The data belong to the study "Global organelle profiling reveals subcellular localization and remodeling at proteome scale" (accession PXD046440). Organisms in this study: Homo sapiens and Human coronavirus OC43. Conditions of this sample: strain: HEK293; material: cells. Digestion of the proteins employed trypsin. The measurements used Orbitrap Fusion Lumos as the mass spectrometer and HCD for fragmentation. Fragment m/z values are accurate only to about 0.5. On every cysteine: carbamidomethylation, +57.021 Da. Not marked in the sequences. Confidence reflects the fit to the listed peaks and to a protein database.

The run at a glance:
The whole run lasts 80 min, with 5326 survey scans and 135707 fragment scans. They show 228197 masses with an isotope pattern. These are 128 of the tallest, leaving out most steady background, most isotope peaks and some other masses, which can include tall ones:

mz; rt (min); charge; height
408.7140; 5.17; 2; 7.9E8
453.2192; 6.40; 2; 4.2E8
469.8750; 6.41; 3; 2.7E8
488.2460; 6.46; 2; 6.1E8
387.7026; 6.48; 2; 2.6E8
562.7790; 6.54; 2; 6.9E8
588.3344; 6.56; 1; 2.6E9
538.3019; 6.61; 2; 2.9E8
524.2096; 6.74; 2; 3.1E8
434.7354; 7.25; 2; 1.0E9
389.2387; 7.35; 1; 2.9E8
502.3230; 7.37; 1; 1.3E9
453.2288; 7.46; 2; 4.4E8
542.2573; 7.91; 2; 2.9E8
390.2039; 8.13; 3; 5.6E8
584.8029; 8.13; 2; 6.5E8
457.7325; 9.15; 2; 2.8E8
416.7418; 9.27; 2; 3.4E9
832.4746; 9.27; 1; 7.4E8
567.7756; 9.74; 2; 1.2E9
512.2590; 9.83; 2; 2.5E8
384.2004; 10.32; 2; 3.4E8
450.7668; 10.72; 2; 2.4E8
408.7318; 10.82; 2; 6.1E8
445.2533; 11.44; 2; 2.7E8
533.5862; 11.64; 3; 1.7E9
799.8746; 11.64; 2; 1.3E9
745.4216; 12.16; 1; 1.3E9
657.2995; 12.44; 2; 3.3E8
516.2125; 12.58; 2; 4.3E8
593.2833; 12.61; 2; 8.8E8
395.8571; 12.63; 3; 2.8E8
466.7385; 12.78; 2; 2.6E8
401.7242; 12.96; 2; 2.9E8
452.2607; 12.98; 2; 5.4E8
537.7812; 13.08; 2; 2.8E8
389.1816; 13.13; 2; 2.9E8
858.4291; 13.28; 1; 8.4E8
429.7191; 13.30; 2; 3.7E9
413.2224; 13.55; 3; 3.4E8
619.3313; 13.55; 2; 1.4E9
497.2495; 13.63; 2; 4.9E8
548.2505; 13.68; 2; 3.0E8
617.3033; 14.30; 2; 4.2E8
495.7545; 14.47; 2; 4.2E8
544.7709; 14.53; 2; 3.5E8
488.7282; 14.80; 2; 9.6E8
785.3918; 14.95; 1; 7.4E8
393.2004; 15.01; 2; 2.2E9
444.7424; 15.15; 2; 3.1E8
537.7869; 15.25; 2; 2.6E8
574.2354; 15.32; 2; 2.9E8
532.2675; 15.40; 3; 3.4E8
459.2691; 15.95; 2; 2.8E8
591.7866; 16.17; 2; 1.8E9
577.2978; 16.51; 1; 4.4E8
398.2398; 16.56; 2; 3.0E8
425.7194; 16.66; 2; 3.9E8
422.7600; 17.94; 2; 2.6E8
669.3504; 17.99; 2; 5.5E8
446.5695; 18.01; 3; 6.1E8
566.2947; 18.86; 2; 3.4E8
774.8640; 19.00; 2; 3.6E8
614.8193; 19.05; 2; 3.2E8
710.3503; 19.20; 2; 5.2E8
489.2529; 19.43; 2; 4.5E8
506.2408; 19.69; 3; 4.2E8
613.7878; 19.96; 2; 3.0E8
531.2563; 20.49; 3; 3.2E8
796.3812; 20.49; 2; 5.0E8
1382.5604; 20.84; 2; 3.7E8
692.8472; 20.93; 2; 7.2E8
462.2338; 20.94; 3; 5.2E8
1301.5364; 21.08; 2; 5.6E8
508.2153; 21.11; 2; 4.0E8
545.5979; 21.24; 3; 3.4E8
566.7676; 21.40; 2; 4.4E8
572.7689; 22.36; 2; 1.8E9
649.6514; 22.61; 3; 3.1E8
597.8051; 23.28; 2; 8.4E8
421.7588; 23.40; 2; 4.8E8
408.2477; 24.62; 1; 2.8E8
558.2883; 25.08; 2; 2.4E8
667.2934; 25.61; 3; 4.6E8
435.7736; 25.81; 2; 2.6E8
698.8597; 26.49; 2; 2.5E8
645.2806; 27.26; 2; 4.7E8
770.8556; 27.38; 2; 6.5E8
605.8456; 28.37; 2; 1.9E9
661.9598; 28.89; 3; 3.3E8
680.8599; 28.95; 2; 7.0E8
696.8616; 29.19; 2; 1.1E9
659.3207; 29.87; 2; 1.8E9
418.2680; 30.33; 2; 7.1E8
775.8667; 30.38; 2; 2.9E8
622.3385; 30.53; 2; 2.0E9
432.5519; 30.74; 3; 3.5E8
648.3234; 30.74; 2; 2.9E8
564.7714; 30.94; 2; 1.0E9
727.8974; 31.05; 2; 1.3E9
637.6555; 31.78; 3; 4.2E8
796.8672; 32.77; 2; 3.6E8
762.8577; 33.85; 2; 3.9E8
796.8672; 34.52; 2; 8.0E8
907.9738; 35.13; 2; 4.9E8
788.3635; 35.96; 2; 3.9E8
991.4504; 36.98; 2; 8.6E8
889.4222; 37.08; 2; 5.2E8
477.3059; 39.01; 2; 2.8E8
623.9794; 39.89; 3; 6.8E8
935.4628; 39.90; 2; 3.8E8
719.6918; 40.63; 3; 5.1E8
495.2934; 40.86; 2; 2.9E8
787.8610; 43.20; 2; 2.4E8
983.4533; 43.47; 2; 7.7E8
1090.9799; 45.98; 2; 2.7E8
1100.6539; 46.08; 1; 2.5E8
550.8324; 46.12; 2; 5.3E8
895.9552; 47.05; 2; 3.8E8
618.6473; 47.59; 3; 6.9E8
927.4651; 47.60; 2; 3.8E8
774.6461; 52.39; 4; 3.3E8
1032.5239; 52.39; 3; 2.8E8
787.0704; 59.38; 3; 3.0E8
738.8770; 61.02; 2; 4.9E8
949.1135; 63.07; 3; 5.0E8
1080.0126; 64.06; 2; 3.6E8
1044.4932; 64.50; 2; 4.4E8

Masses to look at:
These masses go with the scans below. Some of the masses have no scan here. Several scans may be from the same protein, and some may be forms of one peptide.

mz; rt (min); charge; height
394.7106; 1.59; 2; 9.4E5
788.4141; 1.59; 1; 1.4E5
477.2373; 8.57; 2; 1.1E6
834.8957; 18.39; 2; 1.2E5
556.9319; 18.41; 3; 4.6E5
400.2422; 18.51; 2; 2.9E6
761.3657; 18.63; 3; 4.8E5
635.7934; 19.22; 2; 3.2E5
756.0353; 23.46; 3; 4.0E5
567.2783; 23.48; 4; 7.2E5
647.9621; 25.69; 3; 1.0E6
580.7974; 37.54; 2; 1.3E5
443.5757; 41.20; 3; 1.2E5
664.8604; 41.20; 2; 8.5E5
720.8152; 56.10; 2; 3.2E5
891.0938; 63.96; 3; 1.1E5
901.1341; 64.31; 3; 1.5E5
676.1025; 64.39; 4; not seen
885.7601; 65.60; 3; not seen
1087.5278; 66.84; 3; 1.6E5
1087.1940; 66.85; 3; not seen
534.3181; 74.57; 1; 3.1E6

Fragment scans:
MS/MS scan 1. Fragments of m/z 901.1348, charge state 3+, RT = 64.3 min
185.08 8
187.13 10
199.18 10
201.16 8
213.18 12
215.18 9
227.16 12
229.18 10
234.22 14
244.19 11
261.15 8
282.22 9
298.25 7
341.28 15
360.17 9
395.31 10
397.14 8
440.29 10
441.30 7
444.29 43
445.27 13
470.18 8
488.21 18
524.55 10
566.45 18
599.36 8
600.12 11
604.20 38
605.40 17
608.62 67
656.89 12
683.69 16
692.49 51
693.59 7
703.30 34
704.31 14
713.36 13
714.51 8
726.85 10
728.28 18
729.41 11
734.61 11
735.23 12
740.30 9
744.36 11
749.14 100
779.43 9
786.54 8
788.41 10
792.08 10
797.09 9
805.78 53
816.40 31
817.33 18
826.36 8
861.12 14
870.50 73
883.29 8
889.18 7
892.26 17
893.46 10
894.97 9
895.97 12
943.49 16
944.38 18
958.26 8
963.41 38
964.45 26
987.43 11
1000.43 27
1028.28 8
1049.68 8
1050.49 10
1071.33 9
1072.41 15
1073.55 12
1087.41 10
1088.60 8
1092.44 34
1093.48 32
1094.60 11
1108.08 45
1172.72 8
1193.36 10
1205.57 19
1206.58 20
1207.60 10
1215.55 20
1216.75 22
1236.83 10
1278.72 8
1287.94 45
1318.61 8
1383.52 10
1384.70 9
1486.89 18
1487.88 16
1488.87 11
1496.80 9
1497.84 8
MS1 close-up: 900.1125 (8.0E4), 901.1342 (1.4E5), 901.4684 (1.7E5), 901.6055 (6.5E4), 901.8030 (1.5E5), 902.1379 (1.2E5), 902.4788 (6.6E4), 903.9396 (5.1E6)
Peptide call: KTEEPPRDFDPALLEFLVCPLSK (0.99)
Peak assignments:
- y4, 444.29
- y5, 604.20
- y6, 703.30
- y7, 816.40
- y8, 963.41
- y9, 1092.44
- y10, 1205.57
- y11, 1318.61
- y13, 1486.89
- y13^2, 744.36
- y19^2, 1108.08
- y21^2, 1236.83
- b4, 488.21
- b10, 1215.55
- b10^2, 608.62
- b11^2, 656.89
- b12, 1383.52
- b12^2, 692.49
- b13, 1496.80
- b13^2, 749.14
- b14^2, 805.78
- b16^2, 943.49
- b17^2, 1000.43
- b18^2, 1049.68
- b4-18, 470.18
- y4 isotope, 445.27
- y6 isotope, 704.31
- y7 isotope, 817.33
- y8 isotope, 964.45
- b12 isotope, 1384.70
- y13 isotope, 1487.88
- b13 isotope, 1497.84

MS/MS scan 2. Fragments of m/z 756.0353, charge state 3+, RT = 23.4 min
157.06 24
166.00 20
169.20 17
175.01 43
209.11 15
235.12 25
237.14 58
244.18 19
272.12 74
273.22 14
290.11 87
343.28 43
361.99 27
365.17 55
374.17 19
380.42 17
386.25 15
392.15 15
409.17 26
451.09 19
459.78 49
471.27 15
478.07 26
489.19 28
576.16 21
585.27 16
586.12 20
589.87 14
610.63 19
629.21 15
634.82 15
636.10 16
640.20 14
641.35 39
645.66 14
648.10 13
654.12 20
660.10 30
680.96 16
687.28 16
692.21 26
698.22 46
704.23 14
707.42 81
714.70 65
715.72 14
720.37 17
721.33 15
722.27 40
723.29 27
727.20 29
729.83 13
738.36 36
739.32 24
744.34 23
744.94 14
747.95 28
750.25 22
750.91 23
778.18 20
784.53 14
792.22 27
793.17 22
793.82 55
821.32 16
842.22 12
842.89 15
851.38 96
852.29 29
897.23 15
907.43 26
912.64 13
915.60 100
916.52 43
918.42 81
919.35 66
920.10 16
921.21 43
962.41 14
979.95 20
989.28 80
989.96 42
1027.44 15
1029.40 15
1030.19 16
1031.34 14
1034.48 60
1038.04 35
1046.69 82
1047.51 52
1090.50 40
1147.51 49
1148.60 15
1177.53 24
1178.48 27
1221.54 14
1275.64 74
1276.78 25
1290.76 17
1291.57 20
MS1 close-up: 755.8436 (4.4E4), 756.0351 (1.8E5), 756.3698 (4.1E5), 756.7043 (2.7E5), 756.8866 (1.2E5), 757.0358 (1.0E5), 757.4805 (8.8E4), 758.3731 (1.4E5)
Peptide call: SSDFEDSAHLMQPVHNKPVK (0.99)
Peak assignments:
- y3, 343.28
- y4, 471.27
- y5, 585.27
- y6, 722.27
- y8, 918.42
- y8^2, 459.78
- y10, 1177.53
- y11, 1290.76
- y12^2, 714.70
- y14^2, 793.82
- y15^2, 851.38
- y16^2, 915.60
- y17^2, 989.28
- y18^3, 698.22
- y19^2, 1090.50
- b2, 175.01
- b3, 290.11
- b17^2, 962.41
- b19^3, 707.42
- b2-18, 157.06
- b3-18, 272.12
- b8-18 or y7, 821.32
- y9 or y18^2, 1046.69

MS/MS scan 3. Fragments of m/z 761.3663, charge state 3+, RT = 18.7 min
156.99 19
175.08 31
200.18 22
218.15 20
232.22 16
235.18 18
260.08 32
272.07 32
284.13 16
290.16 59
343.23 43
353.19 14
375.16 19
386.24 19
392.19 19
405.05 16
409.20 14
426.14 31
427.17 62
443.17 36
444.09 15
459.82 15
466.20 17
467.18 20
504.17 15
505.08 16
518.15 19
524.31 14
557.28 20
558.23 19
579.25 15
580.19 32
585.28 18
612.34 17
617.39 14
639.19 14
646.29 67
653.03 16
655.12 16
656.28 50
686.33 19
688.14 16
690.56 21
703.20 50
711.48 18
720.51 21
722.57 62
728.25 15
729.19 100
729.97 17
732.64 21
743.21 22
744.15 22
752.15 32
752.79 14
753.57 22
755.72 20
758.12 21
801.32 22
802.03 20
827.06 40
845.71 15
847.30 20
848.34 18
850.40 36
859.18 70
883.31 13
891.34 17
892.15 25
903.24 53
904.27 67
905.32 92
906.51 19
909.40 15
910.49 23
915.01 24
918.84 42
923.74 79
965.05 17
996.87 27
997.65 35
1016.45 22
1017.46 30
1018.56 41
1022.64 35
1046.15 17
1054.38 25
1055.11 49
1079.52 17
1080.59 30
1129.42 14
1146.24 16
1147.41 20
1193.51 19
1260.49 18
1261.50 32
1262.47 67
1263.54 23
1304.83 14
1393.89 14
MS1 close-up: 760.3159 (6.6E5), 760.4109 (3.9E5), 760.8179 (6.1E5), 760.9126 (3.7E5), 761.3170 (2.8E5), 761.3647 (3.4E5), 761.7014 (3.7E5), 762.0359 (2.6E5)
Relative to scan 2, the neutral mass is about 15.99 Da heavier. Recurring here: that scan's b2, b3, y3, y5 and y8. Shifted by that mass, divided by the ion's charge: scan 2's y15^2 to 859.18, y16^2 to 923.74.
Peptide call: SSDFEDSAHLM[Oxidation]QPVHNKPVK (0.99)
Peak assignments:
- y3, 343.23
- y5, 585.28
- y8, 918.84
- y13^2, 758.12
- y15^2, 859.18
- y16^2, 923.74
- y19^3, 732.64
- b2, 175.08
- b3, 290.16
- y6 or y12^2, 722.57
- precursor-18^3, 755.72

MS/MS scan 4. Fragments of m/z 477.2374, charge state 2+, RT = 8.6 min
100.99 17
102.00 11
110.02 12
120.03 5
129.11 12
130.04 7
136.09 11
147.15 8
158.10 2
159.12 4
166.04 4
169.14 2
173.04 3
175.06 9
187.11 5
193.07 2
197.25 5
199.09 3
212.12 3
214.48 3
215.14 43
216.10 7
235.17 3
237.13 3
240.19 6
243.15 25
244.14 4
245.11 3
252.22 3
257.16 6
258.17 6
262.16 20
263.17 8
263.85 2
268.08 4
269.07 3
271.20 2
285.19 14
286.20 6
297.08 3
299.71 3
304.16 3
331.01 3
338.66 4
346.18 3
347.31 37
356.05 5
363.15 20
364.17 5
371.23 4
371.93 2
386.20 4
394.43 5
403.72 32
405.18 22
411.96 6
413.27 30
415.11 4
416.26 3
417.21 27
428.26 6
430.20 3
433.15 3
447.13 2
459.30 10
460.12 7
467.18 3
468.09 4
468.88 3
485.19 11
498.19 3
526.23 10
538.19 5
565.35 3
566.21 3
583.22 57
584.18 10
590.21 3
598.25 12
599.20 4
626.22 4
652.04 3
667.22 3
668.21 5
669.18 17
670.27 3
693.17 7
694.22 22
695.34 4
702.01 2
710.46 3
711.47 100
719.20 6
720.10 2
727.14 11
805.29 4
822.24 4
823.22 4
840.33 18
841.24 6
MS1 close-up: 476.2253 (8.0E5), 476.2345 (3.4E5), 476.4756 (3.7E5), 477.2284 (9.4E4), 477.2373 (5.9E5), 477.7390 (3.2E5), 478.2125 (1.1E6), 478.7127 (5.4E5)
Peptide call: LEQGYTSR (0.99)
Peak assignments:
- y1, 175.06
- y2, 262.16
- y3, 363.15
- y4, 526.23
- y5, 583.22
- y6, 711.47
- y7, 840.33
- b2, 243.15
- b3, 371.23
- b4, 428.26
- y1-17, 158.10
- y3-17, 346.18
- y6-17, 694.22
- y6-18^2, 347.31
- a2, 215.14
- imm. Y, 136.09
- y3 isotope, 364.17
- y5 isotope, 584.18
- y6-17 isotope, 695.34
- y7 isotope, 841.24

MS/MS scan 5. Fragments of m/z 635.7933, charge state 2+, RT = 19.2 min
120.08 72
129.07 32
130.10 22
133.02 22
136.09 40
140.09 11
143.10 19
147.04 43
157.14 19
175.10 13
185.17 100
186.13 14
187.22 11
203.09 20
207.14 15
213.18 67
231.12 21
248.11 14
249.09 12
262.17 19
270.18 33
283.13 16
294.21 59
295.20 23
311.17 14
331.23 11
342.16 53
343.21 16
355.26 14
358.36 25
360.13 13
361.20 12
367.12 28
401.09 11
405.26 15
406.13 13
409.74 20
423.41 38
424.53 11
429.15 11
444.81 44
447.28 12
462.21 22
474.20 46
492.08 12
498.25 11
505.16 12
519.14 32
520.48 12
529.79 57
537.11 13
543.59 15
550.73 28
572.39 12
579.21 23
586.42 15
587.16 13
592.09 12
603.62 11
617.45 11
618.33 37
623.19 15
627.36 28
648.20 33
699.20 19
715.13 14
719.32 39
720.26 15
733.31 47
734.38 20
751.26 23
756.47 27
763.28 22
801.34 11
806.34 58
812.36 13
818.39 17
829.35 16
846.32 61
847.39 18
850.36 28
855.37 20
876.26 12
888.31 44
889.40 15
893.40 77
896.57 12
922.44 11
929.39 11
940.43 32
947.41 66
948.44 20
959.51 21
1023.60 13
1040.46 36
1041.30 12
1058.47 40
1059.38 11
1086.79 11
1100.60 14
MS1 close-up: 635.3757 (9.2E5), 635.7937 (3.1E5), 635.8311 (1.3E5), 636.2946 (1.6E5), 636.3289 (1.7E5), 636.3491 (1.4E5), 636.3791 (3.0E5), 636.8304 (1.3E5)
Peptide call: ETFSSAEGTVDK (0.99)
Peak assignments:
- y1, 147.04
- y2, 262.17
- y3, 361.20
- y4, 462.21
- y5, 519.14
- y6, 648.20
- y7, 719.32
- y8, 806.34
- y9, 893.40
- y10, 1040.46
- b2, 231.12
- b6, 623.19
- y1-18, 129.07
- b3-18, 360.13
- a2, 203.09
- y9^2 or b4-18, 447.28
- imm. F, 120.08
- y7 isotope, 720.26
- y10 isotope, 1041.30

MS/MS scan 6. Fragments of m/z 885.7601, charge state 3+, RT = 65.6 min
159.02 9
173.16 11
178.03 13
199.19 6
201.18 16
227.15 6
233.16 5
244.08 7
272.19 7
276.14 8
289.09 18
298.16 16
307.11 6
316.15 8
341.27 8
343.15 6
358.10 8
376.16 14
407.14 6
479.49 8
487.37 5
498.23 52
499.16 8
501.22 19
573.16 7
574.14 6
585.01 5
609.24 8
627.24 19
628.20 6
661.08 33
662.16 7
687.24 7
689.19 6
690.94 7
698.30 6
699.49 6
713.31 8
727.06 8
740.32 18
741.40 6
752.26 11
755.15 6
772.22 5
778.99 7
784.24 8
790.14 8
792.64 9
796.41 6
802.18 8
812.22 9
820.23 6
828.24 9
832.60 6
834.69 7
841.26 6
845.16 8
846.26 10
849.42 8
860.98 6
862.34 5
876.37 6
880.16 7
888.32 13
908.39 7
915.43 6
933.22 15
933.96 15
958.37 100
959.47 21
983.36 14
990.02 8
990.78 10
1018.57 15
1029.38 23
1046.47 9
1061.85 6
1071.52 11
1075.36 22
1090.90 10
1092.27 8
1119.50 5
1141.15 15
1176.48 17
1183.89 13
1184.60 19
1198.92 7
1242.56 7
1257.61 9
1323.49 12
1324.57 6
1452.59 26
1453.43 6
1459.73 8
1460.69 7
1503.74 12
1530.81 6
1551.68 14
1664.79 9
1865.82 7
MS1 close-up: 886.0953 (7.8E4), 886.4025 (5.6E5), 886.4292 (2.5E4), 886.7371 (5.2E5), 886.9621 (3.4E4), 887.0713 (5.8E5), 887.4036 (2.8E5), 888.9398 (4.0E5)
Peptide call: CQSMGLLPTHASDWLAFIEPPER (0.99)
Peak assignments:
- y3^2, 201.18
- y4, 498.23
- y5, 627.24
- y6, 740.32
- y9, 1071.52
- y10, 1257.61
- y12, 1459.73
- y13, 1530.81
- y16, 1865.82
- y16^2, 933.96
- y17^2, 990.02
- y18^2, 1046.47
- y19^2, 1075.36
- y21^2, 1183.89
- b2, 289.09
- b3, 376.16
- b14^2, 792.64
- b15^2, 849.42
- b21^2, 1176.48
- y5-18, 609.24
- b3-18, 358.10
- b7-18, 772.22
- b13-18^2, 690.94
- y8 or b17^2, 958.37
- imm. W, 159.02
- y4 isotope, 499.16
- y5 isotope, 628.20
- y6 isotope, 741.40
- y12 isotope, 1460.69

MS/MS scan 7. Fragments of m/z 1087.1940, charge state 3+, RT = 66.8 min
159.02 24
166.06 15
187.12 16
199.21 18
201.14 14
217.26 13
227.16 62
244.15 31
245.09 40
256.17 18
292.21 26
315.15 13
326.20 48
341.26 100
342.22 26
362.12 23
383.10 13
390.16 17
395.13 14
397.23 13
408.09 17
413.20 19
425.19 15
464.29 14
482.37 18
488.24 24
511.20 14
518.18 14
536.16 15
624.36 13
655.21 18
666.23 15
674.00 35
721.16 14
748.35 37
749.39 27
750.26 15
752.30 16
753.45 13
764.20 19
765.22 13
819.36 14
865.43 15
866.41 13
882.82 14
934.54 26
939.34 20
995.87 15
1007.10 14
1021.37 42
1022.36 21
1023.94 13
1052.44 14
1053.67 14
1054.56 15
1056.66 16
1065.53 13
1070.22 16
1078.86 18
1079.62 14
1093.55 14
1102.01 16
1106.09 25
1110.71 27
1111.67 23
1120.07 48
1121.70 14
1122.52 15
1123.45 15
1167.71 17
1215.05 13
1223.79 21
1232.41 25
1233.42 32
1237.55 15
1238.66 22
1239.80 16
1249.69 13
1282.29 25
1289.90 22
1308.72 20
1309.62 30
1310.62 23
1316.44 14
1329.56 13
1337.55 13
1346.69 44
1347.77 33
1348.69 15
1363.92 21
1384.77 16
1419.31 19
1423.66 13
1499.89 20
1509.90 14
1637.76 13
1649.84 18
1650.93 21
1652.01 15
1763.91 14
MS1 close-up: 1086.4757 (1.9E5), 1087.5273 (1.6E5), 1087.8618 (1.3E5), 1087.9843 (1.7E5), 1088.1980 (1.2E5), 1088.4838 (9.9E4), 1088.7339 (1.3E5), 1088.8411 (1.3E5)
Peptide call: EDYQFDELNTEILNNLADQELQLNHLK (0.99)
Peak assignments:
- y3, 397.23
- y3^2, 199.21
- y4, 511.20
- y4^2, 256.17
- y5, 624.36
- y6, 752.30
- y7, 865.43
- y9, 1122.52
- y11, 1308.72
- y14, 1649.84
- y18^2, 1053.67
- y19^2, 1110.71
- b2, 245.09
- b3, 408.09
- b4, 536.16
- b2-18, 227.16
- b3-18, 390.16
- b4-18, 518.18
- b5-17, 666.23
- b22-18^2, 1309.62
- y10 or b10-18, 1237.55
- y14 isotope, 1650.93

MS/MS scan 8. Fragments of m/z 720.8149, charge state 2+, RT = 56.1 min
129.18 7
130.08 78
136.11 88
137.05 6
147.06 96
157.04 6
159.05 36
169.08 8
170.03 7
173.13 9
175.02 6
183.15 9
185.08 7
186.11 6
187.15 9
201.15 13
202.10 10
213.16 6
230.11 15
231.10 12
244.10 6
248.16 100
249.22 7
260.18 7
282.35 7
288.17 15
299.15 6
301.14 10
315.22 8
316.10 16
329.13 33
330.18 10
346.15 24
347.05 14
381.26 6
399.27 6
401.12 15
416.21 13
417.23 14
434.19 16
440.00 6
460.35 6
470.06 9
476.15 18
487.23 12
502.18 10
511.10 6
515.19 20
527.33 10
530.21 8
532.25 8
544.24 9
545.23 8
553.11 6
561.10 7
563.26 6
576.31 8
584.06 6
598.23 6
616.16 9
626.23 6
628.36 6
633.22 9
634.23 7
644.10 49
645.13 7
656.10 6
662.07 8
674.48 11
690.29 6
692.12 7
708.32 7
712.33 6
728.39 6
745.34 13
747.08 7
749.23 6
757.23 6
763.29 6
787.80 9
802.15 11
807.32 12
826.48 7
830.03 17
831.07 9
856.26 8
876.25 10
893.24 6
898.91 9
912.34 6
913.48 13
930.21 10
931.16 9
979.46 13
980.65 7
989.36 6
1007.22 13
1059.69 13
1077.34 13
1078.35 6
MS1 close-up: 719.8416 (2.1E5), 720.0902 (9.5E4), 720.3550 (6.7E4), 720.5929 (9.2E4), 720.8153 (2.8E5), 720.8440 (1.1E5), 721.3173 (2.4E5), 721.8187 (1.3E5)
Peptide call: LSYPACWEWTQ (0.99)
Peak assignments:
- y1, 147.06
- y2, 248.16
- y3, 434.19
- y4, 563.26
- y5, 749.23
- y8, 1077.34
- b2, 201.15
- b5, 532.25
- y1-17, 130.08
- y2-18, 230.11
- y3-18, 416.21
- b2-18, 183.15
- b3-18, 346.15
- b8-18, 989.36
- a2, 173.13
- a8, 979.46
- imm. Y, 136.11
- imm. W, 159.05
- y8 isotope, 1078.35

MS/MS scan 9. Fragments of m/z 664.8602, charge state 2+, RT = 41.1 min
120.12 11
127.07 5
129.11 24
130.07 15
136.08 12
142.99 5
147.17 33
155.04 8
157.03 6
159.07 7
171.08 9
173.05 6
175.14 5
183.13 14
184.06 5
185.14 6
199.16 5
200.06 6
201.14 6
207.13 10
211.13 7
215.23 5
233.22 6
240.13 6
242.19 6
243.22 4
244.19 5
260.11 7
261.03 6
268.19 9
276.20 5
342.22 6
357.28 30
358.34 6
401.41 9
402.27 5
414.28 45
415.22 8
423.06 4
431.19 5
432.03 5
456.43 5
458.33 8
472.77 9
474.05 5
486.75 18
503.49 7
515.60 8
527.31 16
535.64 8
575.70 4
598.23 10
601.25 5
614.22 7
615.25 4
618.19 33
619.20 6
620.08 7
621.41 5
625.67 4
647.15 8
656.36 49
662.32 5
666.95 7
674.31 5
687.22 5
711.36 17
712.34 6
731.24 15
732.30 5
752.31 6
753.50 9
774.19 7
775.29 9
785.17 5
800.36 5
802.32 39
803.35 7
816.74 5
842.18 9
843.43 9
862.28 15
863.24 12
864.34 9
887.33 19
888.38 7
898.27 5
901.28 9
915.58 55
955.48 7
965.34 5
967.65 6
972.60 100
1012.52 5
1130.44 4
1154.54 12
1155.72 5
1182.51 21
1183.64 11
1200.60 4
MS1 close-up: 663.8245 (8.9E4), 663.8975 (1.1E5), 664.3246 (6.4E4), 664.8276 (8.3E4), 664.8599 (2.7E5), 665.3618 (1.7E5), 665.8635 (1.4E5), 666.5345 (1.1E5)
Peptide call: RCWDIALGPLK (0.99)
Peak assignments:
- y1, 147.17
- y2, 260.11
- y3, 357.28
- y4, 414.28
- y5, 527.31
- y6, 598.23
- y7, 711.36
- y9, 1012.52
- b4, 618.19
- b5, 731.24
- b6, 802.32
- b7, 915.58
- b8, 972.60
- b8^2, 486.75
- b10, 1182.51
- y2-18, 242.19
- b4-17, 601.25
- b8-17, 955.48
- a1 or y1-18, 129.11
- y10-18 or a10, 1154.54
- imm. W, 159.07
- y3 isotope, 358.34
- y4 isotope, 415.22
- b4 isotope, 619.20
- y7 isotope, 712.34
- b5 isotope, 732.30
- b6 isotope, 803.35
- b10 isotope, 1183.64

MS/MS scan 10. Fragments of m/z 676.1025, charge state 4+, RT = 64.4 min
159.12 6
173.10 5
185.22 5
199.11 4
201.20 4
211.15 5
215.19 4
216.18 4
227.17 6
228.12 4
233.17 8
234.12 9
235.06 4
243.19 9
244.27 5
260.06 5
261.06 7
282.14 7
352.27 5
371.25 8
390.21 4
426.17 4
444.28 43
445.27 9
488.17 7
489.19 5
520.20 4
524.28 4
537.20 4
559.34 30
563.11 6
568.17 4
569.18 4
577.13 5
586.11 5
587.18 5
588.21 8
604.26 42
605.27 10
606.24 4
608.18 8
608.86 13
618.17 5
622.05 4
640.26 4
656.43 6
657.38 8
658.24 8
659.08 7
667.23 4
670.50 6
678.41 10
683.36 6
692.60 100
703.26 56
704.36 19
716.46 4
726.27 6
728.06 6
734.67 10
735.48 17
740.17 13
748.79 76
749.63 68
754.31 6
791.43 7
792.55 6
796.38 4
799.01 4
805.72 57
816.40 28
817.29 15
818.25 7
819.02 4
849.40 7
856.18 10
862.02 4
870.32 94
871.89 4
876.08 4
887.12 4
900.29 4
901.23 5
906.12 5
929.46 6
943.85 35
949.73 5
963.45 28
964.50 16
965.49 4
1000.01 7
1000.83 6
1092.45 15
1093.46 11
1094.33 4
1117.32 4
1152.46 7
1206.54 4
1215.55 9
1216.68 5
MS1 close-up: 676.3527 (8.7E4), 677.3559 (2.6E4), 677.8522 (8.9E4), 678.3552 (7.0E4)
The same neutral mass as scan 1, in a different charge state and at about the same time. The peaks in common include scan 1's b16^2, b17^2, y4, y5, y6, y7, y8 and y9.
Peptide call: KTEEPPRDFDPALLEFLVCPLSK (0.99)
Peak assignments:
- y2, 234.12
- y4, 444.28
- y5, 604.26
- y6, 703.26
- y7, 816.40
- y8, 963.45
- y9, 1092.45
- b4, 488.17
- b10, 1215.55
- b12^2, 692.60
- b13^2, 748.79
- b14^2, 805.72
- b15^2, 870.32
- b16^2, 943.85
- b17^2, 1000.01
- y4-18, 426.17
- b5-17, 568.17
- y4 isotope, 445.27
- y5 isotope, 605.27
- y6 isotope, 704.36
- y7 isotope, 817.29
- y8 isotope, 964.50
- y9 isotope, 1093.46
- b10 isotope, 1216.68

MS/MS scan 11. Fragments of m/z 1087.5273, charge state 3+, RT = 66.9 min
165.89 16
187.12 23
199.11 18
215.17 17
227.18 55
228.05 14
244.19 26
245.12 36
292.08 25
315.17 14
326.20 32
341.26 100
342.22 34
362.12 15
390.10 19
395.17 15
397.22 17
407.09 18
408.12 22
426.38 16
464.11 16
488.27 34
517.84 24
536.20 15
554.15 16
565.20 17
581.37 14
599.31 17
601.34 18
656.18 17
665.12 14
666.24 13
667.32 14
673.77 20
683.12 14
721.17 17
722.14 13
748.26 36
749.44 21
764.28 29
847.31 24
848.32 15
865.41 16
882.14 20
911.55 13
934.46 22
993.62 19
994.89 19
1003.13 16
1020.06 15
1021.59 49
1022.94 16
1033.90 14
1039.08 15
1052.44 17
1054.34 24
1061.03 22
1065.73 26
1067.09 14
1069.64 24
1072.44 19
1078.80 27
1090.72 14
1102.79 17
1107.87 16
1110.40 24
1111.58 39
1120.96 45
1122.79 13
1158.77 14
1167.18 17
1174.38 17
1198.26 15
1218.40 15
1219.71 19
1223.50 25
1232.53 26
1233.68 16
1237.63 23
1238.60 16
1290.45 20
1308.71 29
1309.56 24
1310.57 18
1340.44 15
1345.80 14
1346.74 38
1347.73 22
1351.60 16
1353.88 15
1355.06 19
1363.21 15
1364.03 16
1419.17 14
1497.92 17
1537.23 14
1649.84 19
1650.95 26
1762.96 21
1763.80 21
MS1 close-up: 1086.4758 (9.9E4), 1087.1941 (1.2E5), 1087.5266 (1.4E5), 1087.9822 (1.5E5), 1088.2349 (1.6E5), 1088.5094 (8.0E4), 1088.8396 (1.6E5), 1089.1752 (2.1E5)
Peptide call: EDYQFDELNTEILNNLADQELQLNHLK selected as M+1 (0.70) or EDYQFDELN[Deamidated]TEILNNLADQELQLNHLK (0.05) or EDYQFDELNTEILNN[Deamidated]LADQELQLNHLK (0.05)
Peak assignments for the first candidate:
- y3, 397.22
- y7, 865.41
- y9, 1122.79
- y10, 1237.63
- y11, 1308.71
- y14, 1649.84
- y15, 1762.96
- y15^2, 882.14
- y20^2, 1167.18
- b2, 245.12
- b3, 408.12
- b4, 536.20
- b5, 683.12
- b18^2, 1069.64
- b20^2, 1198.26
- y10-18, 1219.71
- b2-18, 227.18
- b3-18, 390.10
- y17^2 or b17-18^2, 1003.13
- y10 isotope, 1238.60
- y11 isotope, 1309.56
- y15 isotope, 1763.80

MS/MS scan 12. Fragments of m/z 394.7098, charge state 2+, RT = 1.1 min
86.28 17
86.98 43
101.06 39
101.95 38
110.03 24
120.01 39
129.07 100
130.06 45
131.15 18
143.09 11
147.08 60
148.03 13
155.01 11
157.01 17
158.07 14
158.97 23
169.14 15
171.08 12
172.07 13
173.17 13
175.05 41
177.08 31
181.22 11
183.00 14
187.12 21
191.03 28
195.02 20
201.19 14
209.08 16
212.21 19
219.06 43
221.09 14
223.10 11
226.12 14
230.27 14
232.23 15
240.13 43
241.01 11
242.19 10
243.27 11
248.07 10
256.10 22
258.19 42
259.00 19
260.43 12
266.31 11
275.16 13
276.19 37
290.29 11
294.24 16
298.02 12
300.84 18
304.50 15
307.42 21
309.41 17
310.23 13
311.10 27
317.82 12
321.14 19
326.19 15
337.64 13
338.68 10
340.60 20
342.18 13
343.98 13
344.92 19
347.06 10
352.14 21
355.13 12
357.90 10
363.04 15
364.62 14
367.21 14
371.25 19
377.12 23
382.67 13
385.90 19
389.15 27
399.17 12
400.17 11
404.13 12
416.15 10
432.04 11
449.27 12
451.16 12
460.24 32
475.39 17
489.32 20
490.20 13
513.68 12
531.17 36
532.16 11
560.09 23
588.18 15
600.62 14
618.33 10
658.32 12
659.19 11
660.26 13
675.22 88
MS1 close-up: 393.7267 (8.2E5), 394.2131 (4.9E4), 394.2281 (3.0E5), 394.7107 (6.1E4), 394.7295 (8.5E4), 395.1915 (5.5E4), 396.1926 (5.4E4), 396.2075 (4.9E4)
Peptide call: EQAALEK (0.95)
Peak assignments:
- y1, 147.08
- y2, 276.19
- y3, 389.15
- y4, 460.24
- y5, 531.17
- b2, 258.19
- y1-18, 129.07
- b2-18, 240.13
- b3-18, 311.10
- precursor-18^2, 385.90
- y5 isotope, 532.16

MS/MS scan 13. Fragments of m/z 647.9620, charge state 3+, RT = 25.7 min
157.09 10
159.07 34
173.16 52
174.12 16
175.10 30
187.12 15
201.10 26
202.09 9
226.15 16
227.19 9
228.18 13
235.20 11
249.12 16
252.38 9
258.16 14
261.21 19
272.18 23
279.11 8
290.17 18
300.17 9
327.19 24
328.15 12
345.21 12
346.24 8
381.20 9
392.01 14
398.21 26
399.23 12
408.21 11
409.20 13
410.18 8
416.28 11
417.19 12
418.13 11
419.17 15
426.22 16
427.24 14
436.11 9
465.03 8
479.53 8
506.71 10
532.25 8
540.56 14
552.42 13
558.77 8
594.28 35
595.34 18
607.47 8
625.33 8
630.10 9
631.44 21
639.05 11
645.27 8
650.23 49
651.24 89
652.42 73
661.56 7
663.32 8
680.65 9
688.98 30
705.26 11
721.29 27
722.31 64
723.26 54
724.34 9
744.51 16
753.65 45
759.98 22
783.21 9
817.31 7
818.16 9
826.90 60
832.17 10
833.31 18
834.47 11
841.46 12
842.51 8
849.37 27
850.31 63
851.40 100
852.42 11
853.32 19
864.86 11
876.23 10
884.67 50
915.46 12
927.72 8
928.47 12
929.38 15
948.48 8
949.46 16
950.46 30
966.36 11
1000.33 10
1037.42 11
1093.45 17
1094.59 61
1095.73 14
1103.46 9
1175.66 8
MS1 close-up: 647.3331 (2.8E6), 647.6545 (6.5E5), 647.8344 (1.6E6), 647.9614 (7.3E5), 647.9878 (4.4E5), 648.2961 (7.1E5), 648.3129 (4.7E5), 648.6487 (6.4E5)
Relative to scan 2, the neutral mass is about 324.22 Da lighter. The peaks in common include scan 2's b2 and b3. Moved by the same mass: that scan's y5 to 261.21 (y2 here), y6 to 398.21 (y3 here), y8 to 594.28 (y5 here), y10 to 853.32 (y7 here), y11 to 966.36 (y8 here).
Peptide call: SSDFEDSAHLMQPVHNK (0.99)
Peak assignments:
- y2, 261.21
- y3, 398.21
- y5, 594.28
- y6, 722.31
- y7, 853.32
- y8, 966.36
- y9, 1103.46
- y9^2, 552.42
- y11^2, 631.44
- y12^2, 688.98
- y13^2, 753.65
- y14^2, 826.90
- y15^2, 884.67
- y16^2, 927.72
- b2, 175.10
- b3, 290.17
- b15^2, 841.46
- y3-17, 381.20
- b2-18, 157.09
- b4-18, 419.17
- y5 isotope, 595.34

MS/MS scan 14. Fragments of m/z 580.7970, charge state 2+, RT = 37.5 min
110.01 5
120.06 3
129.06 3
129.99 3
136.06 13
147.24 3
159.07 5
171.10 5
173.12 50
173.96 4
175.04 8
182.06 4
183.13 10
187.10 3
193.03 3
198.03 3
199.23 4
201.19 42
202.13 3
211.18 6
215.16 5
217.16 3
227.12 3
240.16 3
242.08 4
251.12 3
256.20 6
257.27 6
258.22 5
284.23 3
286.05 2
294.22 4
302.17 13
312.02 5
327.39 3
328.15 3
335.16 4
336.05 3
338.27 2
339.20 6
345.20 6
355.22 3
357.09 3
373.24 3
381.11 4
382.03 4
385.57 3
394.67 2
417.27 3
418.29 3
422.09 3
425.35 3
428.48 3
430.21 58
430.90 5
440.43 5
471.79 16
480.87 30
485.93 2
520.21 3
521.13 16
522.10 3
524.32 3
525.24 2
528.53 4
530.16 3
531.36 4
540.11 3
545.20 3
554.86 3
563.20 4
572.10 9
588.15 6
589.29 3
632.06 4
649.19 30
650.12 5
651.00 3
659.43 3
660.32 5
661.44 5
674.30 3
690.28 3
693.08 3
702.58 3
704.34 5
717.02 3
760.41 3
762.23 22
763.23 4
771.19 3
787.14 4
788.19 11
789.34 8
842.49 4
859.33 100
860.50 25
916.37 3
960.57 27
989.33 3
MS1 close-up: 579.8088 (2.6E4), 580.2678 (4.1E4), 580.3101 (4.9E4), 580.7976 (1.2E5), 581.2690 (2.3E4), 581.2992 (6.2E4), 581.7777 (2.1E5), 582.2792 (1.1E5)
Peptide call: SLTPLQWCR (0.99)
Peak assignments:
- y1, 175.04
- y2, 335.16
- y3, 521.13
- y4, 649.19
- y5, 762.23
- y6, 859.33
- y6^2, 430.21
- y7, 960.57
- y7^2, 480.87
- b2, 201.19
- b3, 302.17
- y7-18^2, 471.79
- b2-18, 183.13
- b4-18, 381.11
- a2, 173.12
- imm. W, 159.07
- y3 isotope, 522.10
- y4 isotope, 650.12
- y5 isotope, 763.23
- y6 isotope, 860.50

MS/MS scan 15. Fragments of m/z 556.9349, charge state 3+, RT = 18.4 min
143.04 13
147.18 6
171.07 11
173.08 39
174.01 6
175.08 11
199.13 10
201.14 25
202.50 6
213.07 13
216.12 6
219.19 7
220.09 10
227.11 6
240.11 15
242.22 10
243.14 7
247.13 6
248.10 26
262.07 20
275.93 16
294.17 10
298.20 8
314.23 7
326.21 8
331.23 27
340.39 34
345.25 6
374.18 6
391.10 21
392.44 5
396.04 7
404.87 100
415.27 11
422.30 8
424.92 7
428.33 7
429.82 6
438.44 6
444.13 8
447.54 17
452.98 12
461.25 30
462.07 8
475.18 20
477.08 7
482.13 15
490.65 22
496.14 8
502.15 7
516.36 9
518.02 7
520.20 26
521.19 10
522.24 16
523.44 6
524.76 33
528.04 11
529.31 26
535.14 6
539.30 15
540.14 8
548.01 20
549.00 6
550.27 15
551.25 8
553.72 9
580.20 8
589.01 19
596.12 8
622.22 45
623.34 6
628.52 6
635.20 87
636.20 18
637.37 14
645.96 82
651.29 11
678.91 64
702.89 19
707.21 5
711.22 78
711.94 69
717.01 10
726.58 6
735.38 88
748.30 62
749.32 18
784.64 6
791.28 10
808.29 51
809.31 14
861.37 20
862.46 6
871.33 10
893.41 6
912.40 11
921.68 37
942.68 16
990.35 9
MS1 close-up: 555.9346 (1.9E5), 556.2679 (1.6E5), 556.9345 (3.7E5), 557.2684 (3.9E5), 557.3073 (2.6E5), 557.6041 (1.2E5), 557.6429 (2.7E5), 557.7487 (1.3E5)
Peptide call: RHQGAEELLDEESR (0.99)
Peak assignments:
- y1, 175.08
- y2, 262.07
- y3, 391.10
- y4, 520.20
- y5, 635.20
- y6, 748.30
- y7, 861.37
- y8, 990.35
- y8^2, 496.14
- b2, 294.17
- b4^2, 240.11
- b5, 550.27
- b6^2, 340.39
- b7, 808.29
- b7^2, 404.87
- y4-18, 502.15
- a5, 522.24
- a6, 651.29
- b3 or y7-18^2, 422.30
- b8^2 or b4-18, 461.25
- y4 isotope, 521.19
- y5 isotope, 636.20
- y6 isotope, 749.32
- b7 isotope, 809.31
- y7 isotope, 862.46

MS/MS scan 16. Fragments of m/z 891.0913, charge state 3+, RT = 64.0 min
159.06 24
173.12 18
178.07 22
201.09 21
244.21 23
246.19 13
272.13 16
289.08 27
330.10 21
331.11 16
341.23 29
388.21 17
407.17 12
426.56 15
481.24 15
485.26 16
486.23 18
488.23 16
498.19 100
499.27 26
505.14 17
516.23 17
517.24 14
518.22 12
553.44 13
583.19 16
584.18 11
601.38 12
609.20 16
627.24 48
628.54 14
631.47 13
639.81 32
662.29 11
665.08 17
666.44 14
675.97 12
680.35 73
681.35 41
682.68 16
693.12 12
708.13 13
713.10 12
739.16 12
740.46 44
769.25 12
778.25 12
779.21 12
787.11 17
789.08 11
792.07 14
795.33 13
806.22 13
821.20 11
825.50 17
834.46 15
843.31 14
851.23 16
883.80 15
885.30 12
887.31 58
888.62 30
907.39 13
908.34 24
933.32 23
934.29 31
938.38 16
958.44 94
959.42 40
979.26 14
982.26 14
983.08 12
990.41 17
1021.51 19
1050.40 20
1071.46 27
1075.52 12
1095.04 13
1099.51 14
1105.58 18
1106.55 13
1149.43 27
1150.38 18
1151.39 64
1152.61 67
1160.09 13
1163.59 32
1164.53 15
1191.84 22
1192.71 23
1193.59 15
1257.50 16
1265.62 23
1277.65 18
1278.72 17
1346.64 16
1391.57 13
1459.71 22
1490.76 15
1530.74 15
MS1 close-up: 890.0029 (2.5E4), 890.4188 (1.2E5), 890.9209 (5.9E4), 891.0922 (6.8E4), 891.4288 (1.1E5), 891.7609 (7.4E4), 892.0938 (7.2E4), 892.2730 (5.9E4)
Relative to scan 6, the neutral mass is about 15.99 Da heavier. Shared peaks include that scan's y5, y6, y9, y10, y12, y13, y17^2 and y19^2.
Peptide call: CQSM[Oxidation]GLLPTHASDWLAFIEPPER (0.99)
Peak assignments:
- y3^2, 201.09
- y4, 498.19
- y5, 627.24
- y6, 740.46
- y7, 887.31
- y8, 958.44
- y9, 1071.46
- y10, 1257.50
- y12, 1459.71
- y13, 1530.74
- y14^2, 834.46
- y16^2, 933.32
- y17^2, 990.41
- y19^2, 1075.52
- b2, 289.08
- b6, 693.12
- b7, 806.22
- y5-18, 609.20
- b4-18, 505.14
- a7, 778.25
- imm. W, 159.06
- y4 isotope, 499.27
- y8 isotope, 959.42

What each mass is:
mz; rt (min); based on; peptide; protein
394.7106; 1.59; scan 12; EQAALEK; CCDC93
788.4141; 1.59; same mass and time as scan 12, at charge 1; EQAALEK; CCDC93
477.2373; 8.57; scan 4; LEQGYTSR; SLAIN1
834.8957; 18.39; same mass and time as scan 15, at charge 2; RHQGAEELLDEESR; CCDC93
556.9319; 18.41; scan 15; RHQGAEELLDEESR; CCDC93
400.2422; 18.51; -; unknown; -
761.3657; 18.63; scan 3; SSDFEDSAHLM[Oxidation]QPVHNKPVK; DUSP11
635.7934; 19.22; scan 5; ETFSSAEGTVDK; ATRX
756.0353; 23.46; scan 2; SSDFEDSAHLMQPVHNKPVK; DUSP11
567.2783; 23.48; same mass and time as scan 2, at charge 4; SSDFEDSAHLMQPVHNKPVK; DUSP11
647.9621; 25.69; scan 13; SSDFEDSAHLMQPVHNK; DUSP11
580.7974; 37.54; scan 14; SLTPLQWCR; SLAIN1
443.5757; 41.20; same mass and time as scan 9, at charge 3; RCWDIALGPLK; EMC4
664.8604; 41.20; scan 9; RCWDIALGPLK; EMC4
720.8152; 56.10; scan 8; LSYPACWEWTQ; DUSP11
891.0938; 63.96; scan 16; CQSM[Oxidation]GLLPTHASDWLAFIEPPER; EMC4
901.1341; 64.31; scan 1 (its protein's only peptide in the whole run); KTEEPPRDFDPALLEFLVCPLSK; PYURF (rests on one peptide)
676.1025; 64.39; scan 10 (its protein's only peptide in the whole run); KTEEPPRDFDPALLEFLVCPLSK; PYURF (rests on one peptide)
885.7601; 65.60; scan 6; CQSMGLLPTHASDWLAFIEPPER; EMC4
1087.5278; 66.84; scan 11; EDYQFDELNTEILNNLADQELQLNHLK selected as M+1 (uncertain); MTF2, if the peptide is right
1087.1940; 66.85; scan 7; EDYQFDELNTEILNNLADQELQLNHLK; MTF2
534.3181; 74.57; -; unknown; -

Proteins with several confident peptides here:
- Scans 2, 3, 8 and 13: 3 peptides of RNA/RNP complex-1-interacting phosphatase (DUSP11, O75319). These scans cover residues 215-234 and 320-330 of its 330 residues.
- Scans 4 and 14: 2 peptides of SLAIN motif-containing protein 1 (SLAIN1, Q8ND83). These scans cover residues 202-210 and 231-238 of its 568 residues.
- Scans 6, 9 and 16: 2 peptides of ER membrane protein complex subunit 4 (EMC4, Q5J8M3). These scans cover residues 68-78 and 151-173 of its 183 residues.
- Scans 12 and 15: 2 peptides of Coiled-coil domain-containing protein 93 (CCDC93, Q567U6). These scans cover residues 184-197 and 367-373 of its 631 residues.